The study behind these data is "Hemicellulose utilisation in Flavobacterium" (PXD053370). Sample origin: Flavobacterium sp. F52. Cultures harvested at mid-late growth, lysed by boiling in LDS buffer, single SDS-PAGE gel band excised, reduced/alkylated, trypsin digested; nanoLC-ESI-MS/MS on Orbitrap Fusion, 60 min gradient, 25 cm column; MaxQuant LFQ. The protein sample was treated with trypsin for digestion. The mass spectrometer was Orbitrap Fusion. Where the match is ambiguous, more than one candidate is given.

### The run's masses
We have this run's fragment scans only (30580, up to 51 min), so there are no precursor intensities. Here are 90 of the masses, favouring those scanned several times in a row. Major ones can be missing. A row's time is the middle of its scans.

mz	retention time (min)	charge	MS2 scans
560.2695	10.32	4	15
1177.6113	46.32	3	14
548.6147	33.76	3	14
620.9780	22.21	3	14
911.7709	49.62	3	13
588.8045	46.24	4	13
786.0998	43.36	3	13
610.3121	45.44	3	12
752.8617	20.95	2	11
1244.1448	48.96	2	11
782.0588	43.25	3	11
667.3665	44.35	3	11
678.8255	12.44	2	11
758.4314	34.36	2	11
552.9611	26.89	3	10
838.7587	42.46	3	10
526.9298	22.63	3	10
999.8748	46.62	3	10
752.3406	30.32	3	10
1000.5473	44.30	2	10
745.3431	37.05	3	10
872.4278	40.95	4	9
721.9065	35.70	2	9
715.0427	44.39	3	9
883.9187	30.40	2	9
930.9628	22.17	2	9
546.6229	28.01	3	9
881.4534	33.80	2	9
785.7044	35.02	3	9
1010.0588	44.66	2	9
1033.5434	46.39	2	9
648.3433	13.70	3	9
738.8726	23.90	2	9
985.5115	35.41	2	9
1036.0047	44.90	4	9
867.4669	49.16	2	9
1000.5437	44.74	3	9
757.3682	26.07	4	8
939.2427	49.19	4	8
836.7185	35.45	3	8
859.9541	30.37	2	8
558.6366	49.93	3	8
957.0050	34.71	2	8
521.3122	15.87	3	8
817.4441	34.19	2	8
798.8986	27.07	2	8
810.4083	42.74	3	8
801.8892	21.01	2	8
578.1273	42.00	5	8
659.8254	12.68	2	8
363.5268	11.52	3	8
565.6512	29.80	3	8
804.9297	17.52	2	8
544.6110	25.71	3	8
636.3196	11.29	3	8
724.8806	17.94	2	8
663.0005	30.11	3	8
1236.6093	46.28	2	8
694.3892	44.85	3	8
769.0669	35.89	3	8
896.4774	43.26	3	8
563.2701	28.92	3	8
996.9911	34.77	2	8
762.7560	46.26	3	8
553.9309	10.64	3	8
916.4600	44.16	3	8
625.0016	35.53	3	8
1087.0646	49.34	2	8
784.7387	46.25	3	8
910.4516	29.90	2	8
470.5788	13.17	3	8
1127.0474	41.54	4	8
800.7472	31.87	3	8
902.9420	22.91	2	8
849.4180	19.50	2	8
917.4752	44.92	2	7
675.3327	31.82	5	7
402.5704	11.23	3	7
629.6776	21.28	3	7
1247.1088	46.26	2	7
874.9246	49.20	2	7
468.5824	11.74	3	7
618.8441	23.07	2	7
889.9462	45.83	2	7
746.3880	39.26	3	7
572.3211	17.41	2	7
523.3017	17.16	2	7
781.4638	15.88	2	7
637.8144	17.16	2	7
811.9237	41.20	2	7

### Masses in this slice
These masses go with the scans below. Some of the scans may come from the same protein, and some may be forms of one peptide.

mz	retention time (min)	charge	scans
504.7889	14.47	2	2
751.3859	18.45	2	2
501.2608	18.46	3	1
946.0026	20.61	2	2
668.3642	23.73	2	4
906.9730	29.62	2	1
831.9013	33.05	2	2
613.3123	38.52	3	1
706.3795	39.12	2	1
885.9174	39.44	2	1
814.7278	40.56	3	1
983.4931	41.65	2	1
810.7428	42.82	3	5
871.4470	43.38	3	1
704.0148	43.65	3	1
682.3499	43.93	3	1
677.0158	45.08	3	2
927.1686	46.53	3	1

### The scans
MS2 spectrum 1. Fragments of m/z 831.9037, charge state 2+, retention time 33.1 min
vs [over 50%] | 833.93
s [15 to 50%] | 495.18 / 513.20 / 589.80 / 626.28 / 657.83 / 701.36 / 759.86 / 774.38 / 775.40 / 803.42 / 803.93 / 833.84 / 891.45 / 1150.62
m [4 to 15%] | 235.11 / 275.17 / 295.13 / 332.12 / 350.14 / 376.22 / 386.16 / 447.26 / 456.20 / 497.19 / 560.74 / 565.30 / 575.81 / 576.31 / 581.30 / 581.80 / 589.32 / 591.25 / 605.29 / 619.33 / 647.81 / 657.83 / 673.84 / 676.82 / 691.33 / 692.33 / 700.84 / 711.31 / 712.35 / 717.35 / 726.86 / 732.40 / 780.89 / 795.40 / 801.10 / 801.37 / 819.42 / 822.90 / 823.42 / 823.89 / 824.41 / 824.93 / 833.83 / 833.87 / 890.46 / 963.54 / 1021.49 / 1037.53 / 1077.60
Assignments:
275.17	y2 +QK
376.22	y3 +T
447.26	y4 +A
576.31	y5 +E
691.33	y6 +D
819.42	y7 +K
890.46	y8 +A
1037.53	y9 +F
1150.62	y10 +I
575.81	y10++
700.84	y12++ +SY
774.38	y13++ +F
350.14	b3 +DFS
513.20	b4 +Y
626.28	b5 +I
692.33	y12-NH3++
332.12	b3-H2O
495.18	b4-H2O
235.11	a2
822.90	p-H2O++
Potential peptides:
1. DFSYIFAKDEATQK (prob. 99%)

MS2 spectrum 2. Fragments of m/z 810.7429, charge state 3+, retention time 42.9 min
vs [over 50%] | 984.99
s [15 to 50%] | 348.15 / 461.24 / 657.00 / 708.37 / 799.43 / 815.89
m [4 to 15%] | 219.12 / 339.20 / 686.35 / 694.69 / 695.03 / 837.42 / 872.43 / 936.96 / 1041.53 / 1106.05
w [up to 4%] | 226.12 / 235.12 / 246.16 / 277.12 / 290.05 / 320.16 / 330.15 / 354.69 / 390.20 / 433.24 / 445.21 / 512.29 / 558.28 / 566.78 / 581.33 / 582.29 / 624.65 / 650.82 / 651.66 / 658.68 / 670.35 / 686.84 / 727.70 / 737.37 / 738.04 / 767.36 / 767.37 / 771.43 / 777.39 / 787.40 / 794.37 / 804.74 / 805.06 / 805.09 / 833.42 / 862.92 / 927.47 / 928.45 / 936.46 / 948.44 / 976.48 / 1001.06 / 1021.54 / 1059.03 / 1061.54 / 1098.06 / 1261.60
Assignments: -
Potential peptides: none found
Some peaks fit a peptide that may have been co-isolated: AFELPQLPYAYDALEPHIDAR (3+), giving y2 246.16, b3 348.15, b4 461.24, b6 686.35, y6 708.37, y7 837.42, y9 1021.54

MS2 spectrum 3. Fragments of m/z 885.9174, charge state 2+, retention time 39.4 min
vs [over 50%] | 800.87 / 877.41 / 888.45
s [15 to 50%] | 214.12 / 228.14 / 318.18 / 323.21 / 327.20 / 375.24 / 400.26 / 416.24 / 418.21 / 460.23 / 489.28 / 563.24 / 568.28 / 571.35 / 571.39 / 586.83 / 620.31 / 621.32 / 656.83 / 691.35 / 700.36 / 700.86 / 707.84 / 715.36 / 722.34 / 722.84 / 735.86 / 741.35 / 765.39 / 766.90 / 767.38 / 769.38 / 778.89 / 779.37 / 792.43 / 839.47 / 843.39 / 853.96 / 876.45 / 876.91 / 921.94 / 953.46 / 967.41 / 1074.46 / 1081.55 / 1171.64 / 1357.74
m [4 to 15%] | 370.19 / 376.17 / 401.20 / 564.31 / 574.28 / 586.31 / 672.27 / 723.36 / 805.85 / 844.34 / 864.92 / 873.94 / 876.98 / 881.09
Assignments:
489.28	y4
620.31	y5 +M
767.38	y6 +F
953.46	y7 +W
1081.55	y8 +K
800.87	y13++
672.27	b7-H2O
876.91	p-H2O++
877.41	p-NH3++
Potential peptides:
1. GIGMSDEKWFMNLSR (prob. 90%)

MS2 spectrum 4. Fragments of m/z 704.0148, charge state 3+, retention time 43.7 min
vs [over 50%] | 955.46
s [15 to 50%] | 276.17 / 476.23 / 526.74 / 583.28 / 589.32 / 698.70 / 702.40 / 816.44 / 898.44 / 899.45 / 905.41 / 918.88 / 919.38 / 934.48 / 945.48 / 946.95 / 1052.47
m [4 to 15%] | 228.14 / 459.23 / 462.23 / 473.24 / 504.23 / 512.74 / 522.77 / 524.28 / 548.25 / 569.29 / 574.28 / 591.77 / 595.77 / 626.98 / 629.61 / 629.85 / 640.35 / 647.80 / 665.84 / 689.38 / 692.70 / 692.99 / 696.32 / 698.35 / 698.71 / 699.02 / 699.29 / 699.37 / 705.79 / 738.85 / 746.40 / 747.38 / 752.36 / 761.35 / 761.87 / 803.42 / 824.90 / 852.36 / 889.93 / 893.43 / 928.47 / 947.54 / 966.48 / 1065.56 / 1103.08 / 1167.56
Assignments:
476.23	y4
589.32	y5 +L
702.40	y6 +L
816.44	y7 +N
945.48	y8 +E
473.24	y8++
824.90	y14++
898.44	y15++ +F
955.46	y16++ +N
462.23	b4
905.41	b8
1052.47	b9 +F
526.74	b9++
583.28	b10++ +L
647.80	b11++ +E
946.95	b16++
889.93	y15-NH3++
574.28	b10-H2O++
752.36	b13-H2O++
Potential peptides:
1. SLNFDRGDFLENLLEEAK (prob. 99%)
Likely also present: KAFDLIDYVITSGVGGESIK (3+), giving y7 689.38, y8 746.40, b7 803.42, y10 934.48, b8 966.48

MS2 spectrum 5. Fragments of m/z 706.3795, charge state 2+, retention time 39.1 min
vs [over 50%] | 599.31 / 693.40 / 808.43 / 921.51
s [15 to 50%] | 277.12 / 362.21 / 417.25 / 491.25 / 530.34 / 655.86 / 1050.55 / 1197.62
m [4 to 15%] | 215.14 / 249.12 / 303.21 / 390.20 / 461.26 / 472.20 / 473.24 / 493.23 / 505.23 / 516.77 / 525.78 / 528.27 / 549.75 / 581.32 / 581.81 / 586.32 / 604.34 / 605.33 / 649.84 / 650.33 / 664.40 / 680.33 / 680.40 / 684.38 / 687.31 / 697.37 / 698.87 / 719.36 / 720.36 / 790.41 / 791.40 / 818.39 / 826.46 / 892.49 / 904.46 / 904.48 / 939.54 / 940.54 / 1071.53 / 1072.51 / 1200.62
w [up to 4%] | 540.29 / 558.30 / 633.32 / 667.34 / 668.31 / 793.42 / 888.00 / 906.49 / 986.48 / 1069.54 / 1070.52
Assignments:
808.43	y7
921.51	y8 +L
461.26	y8++
1050.55	y9 +E
525.78	y9++
655.86	y11++ +FL
249.12	b2 +TF
362.21	b3 +L
491.25	b4 +E
604.34	b5 +L
904.46	b8 +NGE
790.41	y7-H2O
791.40	y7-NH3
904.48	y8-NH3
516.77	y9-H2O++
473.24	b4-H2O
586.32	b5-H2O
986.48	b9-NH3
697.37	p-H2O++
390.20	FLE internal
Potential peptides:
1. TFLELNGEVVYK (prob. 30%)

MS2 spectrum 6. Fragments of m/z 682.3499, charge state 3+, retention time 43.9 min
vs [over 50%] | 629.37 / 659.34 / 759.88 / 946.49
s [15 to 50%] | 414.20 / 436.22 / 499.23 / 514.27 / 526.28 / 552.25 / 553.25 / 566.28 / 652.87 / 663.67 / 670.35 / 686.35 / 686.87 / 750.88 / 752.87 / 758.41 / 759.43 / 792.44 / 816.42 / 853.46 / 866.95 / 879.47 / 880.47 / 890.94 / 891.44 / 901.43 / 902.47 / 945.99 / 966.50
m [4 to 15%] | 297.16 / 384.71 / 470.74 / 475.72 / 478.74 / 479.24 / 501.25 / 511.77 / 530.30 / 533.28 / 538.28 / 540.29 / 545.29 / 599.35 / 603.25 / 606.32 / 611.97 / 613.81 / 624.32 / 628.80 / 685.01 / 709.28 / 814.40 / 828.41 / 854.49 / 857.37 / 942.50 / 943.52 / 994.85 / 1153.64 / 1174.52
Assignments:
530.30	y4
659.34	y5 +E
758.41	y6 +V
545.29	y9++ +M(ox)AL
816.42	y14++
414.20	b4
1174.52	b11
750.88	y13-NH3++
Potential peptides:
1. IANDNESLVM(ox)ALVENIQR (prob. 90%)

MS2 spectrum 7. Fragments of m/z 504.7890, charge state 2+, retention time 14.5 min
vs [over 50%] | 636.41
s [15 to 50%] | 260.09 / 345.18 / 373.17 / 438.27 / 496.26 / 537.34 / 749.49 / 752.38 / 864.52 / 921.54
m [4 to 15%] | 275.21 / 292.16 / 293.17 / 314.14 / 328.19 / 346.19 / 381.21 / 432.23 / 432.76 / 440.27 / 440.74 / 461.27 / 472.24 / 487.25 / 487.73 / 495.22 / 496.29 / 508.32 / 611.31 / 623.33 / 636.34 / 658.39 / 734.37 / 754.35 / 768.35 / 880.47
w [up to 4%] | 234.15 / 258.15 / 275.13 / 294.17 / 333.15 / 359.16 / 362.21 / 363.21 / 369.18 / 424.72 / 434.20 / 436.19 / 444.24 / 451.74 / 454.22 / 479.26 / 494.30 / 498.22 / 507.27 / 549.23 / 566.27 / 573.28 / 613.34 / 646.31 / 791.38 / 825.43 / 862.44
Assignments:
275.21	y2 +KK
438.27	y3 +Y
537.34	y4 +V
636.41	y5 +V
749.49	y6 +I
864.52	y7 +D
432.76	y7++
921.54	y8 +G
461.27	y8++
260.09	b3 +SGD
373.17	b4 +I
472.24	b5 +V
734.37	b7 +VY
454.22	b5-H2O
345.18	a4
444.24	a5
292.16	YK internal
328.19	DIV internal
Potential peptides:
1. SGDIVVYKK (prob. 99%)

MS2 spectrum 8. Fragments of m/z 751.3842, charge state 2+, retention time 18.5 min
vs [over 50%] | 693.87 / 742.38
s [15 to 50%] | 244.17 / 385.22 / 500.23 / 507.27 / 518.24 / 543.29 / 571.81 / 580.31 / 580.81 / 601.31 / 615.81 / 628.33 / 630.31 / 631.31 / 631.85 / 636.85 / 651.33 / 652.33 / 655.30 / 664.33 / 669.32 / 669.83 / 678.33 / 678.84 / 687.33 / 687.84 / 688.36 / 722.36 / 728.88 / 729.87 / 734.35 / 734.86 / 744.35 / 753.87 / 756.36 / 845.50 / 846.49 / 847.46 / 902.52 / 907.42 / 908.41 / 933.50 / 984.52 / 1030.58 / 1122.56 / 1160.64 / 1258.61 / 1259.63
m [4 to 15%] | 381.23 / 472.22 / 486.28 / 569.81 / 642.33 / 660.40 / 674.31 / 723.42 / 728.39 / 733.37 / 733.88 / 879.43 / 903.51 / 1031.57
Assignments:
385.22	y3 +THK
486.28	y4 +T
847.46	y7 +TFI
984.52	y8 +H
543.29	y9++ +T
651.33	y11++ +DT
518.24	b5
655.30	b6 +H
756.36	b7 +T
678.33	b12++
642.33	y11-H2O++
500.23	b5-H2O
669.32	b12-H2O++
742.38	p-H2O++
Potential peptides:
1. SIDTTHTFITTHK (prob. 99%)

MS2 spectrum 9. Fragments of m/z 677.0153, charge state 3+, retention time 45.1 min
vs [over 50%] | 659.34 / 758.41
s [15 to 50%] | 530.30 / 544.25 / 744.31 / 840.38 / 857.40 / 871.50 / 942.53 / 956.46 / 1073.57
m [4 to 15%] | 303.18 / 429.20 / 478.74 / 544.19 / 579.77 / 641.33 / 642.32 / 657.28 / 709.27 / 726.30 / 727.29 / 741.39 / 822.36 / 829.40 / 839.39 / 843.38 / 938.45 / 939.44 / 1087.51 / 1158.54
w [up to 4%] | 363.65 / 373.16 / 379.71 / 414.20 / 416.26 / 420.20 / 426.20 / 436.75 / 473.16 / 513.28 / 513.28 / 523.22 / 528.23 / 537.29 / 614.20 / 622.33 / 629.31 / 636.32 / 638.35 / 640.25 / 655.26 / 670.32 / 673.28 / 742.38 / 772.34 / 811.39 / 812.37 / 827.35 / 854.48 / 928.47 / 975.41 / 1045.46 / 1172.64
Compared with scan 6, this peptide measures about 16.00 Da lighter. The peaks in common include scan 6's b4, y4, y5 and y6. Shifted by that mass, divided by the ion's charge: scan 6's b11 to 1158.54, y9++ to 537.29.
Assignments:
303.18	y2 +QR
416.26	y3 +I
530.30	y4 +N
659.34	y5 +E
758.41	y6 +V
379.71	y6++
871.50	y7 +L
942.53	y8 +A
1073.57	y9 +M
537.29	y9++
1172.64	y10 +V
414.20	b4
528.23	b5 +N
657.28	b6 +E
744.31	b7 +S
857.40	b8 +L
956.46	b9 +V
1087.51	b10 +M
1158.54	b11 +A
513.28	y4-NH3
641.33	y5-H2O
642.32	y5-NH3
741.39	y6-NH3
854.48	y7-NH3
640.25	b6-NH3
726.30	b7-H2O
727.29	b7-NH3
839.39	b8-H2O
840.38	b8-NH3
938.45	b9-H2O
939.44	b9-NH3
829.40	a8
928.47	a9
473.16	NDNE internal
Potential peptides:
1. IANDNESLVMALVENIQR (prob. 99%)

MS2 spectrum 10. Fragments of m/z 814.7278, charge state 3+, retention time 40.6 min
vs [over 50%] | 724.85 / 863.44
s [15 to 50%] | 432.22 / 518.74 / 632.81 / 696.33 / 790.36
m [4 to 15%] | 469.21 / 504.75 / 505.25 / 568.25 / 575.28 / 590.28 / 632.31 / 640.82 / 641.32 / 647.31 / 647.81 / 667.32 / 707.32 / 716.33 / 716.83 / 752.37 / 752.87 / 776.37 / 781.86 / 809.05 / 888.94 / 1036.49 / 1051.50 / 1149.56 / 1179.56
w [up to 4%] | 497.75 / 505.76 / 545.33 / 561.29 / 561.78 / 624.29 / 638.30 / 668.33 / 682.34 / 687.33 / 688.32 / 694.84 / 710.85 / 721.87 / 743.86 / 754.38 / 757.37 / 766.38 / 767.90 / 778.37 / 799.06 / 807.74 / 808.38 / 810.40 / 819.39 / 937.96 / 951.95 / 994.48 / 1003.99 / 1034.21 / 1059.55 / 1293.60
Assignments:
568.25	y4
667.32	y5 +V
766.38	y6 +V
863.44	y7 +P
432.22	y7++
994.48	y8 +M
497.75	y8++
1051.50	y9 +G
1179.56	y10 +Q
590.28	y10++
1293.60	y11 +N
647.31	y11++
757.37	y19+++
707.32	b6
808.38	b7 +T
469.21	b8++ +E
1036.49	b9 +V
518.74	b9++
1149.56	b10 +I
575.28	b10++
632.31	b11++ +N
696.33	b12++ +Q
724.85	b13++ +G
790.36	b14++ +M
937.96	b17++ +PVV
638.30	y11-H2O++
694.84	y12-H2O++
687.33	b12-H2O++
716.33	b13-NH3++
781.86	b14-NH3++
809.05	p-NH3+++
632.81	b11++ isotope
647.81	y11++ isotope
716.83	b13-NH3++ isotope
Potential peptides:
1. GDFHHITEVINQGMPVVMFDR (prob. 99%)

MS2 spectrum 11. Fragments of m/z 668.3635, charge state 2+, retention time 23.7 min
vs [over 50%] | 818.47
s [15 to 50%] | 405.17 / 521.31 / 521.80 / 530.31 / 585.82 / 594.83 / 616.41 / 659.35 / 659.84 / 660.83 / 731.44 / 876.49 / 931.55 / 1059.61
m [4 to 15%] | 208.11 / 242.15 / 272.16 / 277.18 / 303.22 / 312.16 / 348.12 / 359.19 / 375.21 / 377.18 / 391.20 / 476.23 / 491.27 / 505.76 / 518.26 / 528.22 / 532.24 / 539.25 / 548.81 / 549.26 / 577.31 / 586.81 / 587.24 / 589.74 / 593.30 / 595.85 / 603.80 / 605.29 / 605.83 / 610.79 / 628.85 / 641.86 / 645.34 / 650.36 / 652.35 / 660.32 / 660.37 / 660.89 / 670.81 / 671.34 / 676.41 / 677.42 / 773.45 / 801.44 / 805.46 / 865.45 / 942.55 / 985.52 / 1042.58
Assignments:
616.41	y5
731.44	y6 +D
818.47	y7 +S
931.55	y8 +L
1059.61	y9 +Q
530.31	y9++
594.83	y10++ +E
405.17	b3 +FEQ
518.26	b4 +L
605.29	b5 +S
801.44	y7-NH3
1042.58	y9-NH3
521.31	y9-H2O++
521.80	y9-NH3++
585.82	y10-H2O++
377.18	a3
659.35	p-H2O++
659.84	p-NH3++
Potential peptides:
1. FEQLSDTLVKR (prob. 99%)
Likely also present: MESIAEPYIKR (2+), giving b3 348.12, b5 532.24, y5 676.41, y6 805.46, y7 876.49

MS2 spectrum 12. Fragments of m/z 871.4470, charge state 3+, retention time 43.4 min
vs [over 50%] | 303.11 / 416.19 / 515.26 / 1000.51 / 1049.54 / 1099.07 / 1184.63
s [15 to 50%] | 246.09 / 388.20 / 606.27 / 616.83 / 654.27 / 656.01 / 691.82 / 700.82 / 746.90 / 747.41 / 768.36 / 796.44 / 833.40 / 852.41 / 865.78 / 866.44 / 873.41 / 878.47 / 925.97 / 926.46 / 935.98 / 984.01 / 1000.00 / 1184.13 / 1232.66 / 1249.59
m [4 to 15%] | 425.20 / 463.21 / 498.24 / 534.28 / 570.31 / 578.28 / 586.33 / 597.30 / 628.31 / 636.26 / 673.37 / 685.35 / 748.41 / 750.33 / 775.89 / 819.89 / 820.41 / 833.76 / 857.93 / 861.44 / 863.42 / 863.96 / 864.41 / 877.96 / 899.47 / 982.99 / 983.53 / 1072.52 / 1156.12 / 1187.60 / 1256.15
Assignments:
899.47	y7
1232.66	y10 +PVH
616.83	y10++
673.37	y11++ +I
746.90	y12++ +F
796.44	y13++ +V
877.96	y14++ +Y
1000.00	y16++ +ED
1049.54	y17++ +V
1099.07	y18++ +V
1184.13	y20++ +GI
246.09	b2 +NM
303.11	b3 +G
416.19	b4 +I
515.26	b5 +V
498.24	b5-NH3
597.30	b6-NH3
1249.59	b11-H2O
388.20	a4
865.78	p-NH3+++
878.47	y14++ isotope
1000.51	y16++ isotope
1184.63	y20++ isotope
Potential peptides:
1. NMGIVVEDYVFIPVHPWQLNNK (prob. 99%)

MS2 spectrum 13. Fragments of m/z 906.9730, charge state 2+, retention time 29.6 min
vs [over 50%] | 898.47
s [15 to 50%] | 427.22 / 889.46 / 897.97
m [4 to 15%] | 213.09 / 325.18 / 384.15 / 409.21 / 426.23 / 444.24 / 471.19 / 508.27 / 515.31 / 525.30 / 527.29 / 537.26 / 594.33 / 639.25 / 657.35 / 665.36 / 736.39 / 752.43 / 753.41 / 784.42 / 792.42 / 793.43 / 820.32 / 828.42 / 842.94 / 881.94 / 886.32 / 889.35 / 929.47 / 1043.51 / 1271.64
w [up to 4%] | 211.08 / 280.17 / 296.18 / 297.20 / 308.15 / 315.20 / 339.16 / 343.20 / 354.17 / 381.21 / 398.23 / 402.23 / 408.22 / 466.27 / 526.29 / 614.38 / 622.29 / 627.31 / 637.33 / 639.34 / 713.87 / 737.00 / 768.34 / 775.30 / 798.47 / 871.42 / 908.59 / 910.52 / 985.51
Assignments:
408.22	y3 +NFK
537.26	y4 +E
665.36	y5 +K
828.42	y6 +Y
929.47	y7 +T
1043.51	y8 +N
792.42	y13++
842.94	y14++ +T
343.20	b3 +QTL
444.24	b4 +T
657.35	b6 +VN
985.51	b9 +INT
627.31	y10-NH3++
325.18	b3-H2O
426.23	b4-H2O
427.22	b4-NH3
525.30	b5-H2O
526.29	b5-NH3
639.34	b6-H2O
752.43	b7-H2O
753.41	b7-NH3
315.20	a3
897.97	p-H2O++
898.47	p-NH3++
Potential peptides:
1. QTLTVNINTYKENFK (prob. 99%)

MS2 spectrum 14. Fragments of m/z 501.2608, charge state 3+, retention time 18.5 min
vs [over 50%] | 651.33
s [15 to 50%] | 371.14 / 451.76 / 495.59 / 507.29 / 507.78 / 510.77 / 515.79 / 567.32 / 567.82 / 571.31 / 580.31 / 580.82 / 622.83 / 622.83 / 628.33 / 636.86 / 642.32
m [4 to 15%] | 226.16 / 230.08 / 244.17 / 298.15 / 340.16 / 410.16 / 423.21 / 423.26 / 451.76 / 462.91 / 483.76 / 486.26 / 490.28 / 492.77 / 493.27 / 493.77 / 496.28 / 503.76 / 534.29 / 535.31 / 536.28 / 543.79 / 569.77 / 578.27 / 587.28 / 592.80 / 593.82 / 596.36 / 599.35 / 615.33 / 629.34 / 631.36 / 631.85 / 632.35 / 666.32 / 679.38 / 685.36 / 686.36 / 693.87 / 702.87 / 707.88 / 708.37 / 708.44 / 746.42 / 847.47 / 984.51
The same neutral mass as scan 8, in a different charge state and at about the same time. Recurring here: scan 8's y7, y8 and y11++.
Assignments:
486.26	y4
599.35	y5 +I
746.42	y6 +F
847.47	y7 +T
984.51	y8 +H
492.77	y8++
593.82	y10++ +TT
651.33	y11++ +D
707.88	y12++ +I
483.76	y8-H2O++
534.29	y9-H2O++
642.32	y11-H2O++
495.59	p-NH3+++
340.16	TTH internal
Potential peptides:
1. SIDTTHTFITTHK (prob. 99%)

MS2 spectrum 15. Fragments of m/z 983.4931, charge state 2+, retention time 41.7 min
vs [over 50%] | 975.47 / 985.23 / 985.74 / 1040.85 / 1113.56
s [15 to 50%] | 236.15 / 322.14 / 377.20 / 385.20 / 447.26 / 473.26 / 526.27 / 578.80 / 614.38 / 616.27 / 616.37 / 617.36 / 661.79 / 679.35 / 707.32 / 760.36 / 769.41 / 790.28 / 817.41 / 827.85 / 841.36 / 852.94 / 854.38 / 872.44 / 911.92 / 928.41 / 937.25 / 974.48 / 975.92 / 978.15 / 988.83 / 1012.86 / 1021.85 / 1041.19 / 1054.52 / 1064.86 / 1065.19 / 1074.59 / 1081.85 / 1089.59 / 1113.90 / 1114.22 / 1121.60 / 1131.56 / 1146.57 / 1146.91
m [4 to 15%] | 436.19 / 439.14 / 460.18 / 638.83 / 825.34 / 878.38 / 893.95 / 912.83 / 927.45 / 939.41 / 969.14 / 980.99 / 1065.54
Assignments:
616.37	y5
760.36	y13++
447.26	b4
878.38	b8
974.48	p-H2O++
Potential peptides:
1. VYALSDNDPEFVNEILK (prob. 60%)

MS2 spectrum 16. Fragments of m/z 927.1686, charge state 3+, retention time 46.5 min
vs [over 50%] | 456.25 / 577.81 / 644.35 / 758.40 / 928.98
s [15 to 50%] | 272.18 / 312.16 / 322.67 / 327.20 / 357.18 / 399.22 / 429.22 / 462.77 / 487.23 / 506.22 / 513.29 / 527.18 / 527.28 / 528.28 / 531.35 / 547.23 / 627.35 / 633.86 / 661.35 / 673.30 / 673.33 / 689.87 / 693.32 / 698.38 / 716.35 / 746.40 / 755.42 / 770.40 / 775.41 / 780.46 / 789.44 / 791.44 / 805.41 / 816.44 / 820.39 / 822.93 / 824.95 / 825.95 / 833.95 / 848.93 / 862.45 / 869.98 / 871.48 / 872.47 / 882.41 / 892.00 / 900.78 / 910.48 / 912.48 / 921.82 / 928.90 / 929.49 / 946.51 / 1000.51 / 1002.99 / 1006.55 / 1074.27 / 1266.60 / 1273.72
Assignments:
272.18	y2 +PR
644.35	y5 +PFQ
322.67	y5++
758.40	y6 +N
871.48	y7 +I
1000.51	y8 +E
429.22	b4
528.28	b5 +V
627.35	b6 +V
456.25	b9++ +GNI
633.86	b12++ +IEL
698.38	b13++ +E
833.95	b16++ +ISA
1006.55	b10-H2O
689.87	b13-NH3++
746.40	b14-NH3++
789.44	b15-H2O++
824.95	b16-H2O++
946.51	b18-NH3++
357.18	EIN internal
Potential peptides:
1. NADKVVGNIIELEISAIEINPFQPR (prob. 99%)

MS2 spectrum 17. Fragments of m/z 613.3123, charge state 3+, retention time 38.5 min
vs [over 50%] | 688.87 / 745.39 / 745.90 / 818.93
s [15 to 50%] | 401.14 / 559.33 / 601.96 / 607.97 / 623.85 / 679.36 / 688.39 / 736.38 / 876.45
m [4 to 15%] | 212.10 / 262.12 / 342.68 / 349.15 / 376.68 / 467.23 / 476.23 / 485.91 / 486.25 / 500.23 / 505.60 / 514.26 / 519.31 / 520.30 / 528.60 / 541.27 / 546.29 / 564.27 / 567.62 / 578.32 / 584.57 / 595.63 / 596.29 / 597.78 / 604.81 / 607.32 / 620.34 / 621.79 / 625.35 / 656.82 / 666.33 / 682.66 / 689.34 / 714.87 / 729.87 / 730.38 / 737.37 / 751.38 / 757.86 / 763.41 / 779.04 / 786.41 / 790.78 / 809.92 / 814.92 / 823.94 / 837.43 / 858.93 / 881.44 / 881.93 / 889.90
Assignments:
519.31	y5
559.33	y10++
623.85	y11++ +E
688.39	y12++ +E
745.39	y13++ +N
818.93	y14++ +F
546.29	y14+++
349.15	b3 +SNF
679.36	y12-H2O++
736.38	y13-H2O++
809.92	y14-H2O++
607.32	p-H2O+++
745.90	y13++ isotope
Potential peptides:
1. SNFNEESLRELATSIK (prob. 90%)

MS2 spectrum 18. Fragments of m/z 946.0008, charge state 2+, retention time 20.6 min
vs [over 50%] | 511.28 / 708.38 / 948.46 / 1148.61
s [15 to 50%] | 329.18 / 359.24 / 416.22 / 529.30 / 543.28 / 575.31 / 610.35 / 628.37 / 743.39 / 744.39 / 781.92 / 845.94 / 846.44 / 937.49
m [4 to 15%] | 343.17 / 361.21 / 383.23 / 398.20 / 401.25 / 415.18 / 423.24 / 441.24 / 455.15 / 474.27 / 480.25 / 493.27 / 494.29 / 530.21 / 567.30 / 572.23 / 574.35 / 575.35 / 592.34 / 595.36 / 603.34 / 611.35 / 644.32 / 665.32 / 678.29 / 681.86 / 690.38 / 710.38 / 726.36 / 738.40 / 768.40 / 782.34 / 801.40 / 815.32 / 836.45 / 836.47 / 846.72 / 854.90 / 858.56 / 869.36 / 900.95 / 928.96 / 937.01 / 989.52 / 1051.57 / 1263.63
Assignments: -
Potential peptides: unknown

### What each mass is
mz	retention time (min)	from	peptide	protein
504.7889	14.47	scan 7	SGDIVVYKK	-
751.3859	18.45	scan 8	SIDTTHTFITTHK	-
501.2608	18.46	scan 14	SIDTTHTFITTHK	-
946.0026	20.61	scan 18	unassigned	-
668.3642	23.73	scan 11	FEQLSDTLVKR	-
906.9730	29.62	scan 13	QTLTVNINTYKENFK	-
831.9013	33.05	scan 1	DFSYIFAKDEATQK	-
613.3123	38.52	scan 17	SNFNEESLRELATSIK	ParB-like partition protein (A0A444VSX4)
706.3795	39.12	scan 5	TFLELNGEVVYK (only a guess)	-
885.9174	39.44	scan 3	GIGMSDEKWFMNLSR	-
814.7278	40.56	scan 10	GDFHHITEVINQGMPVVMFDR	HTH-type transcriptional regulator DegA (A0AAC9D0T6)
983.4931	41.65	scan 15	VYALSDNDPEFVNEILK (uncertain)	-
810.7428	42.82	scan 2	unassigned	-
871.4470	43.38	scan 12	NMGIVVEDYVFIPVHPWQLNNK	-
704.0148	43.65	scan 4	SLNFDRGDFLENLLEEAK	-
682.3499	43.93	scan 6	IANDNESLVM(ox)ALVENIQR	ParB-like partition protein (A0A444VSX4)
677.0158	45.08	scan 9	IANDNESLVMALVENIQR	ParB-like partition protein (A0A444VSX4)
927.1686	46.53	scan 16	NADKVVGNIIELEISAIEINPFQPR	ParB-like partition protein (A0A444VSX4)

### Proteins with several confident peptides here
- Scans 6, 9, 16 and 17: 3 peptides of ParB-like partition protein (NU08_4258, A0A444VSX4, Flavobacterium anhuiense). These scans cover residues 32-72 and 116-133 of its 300 residues.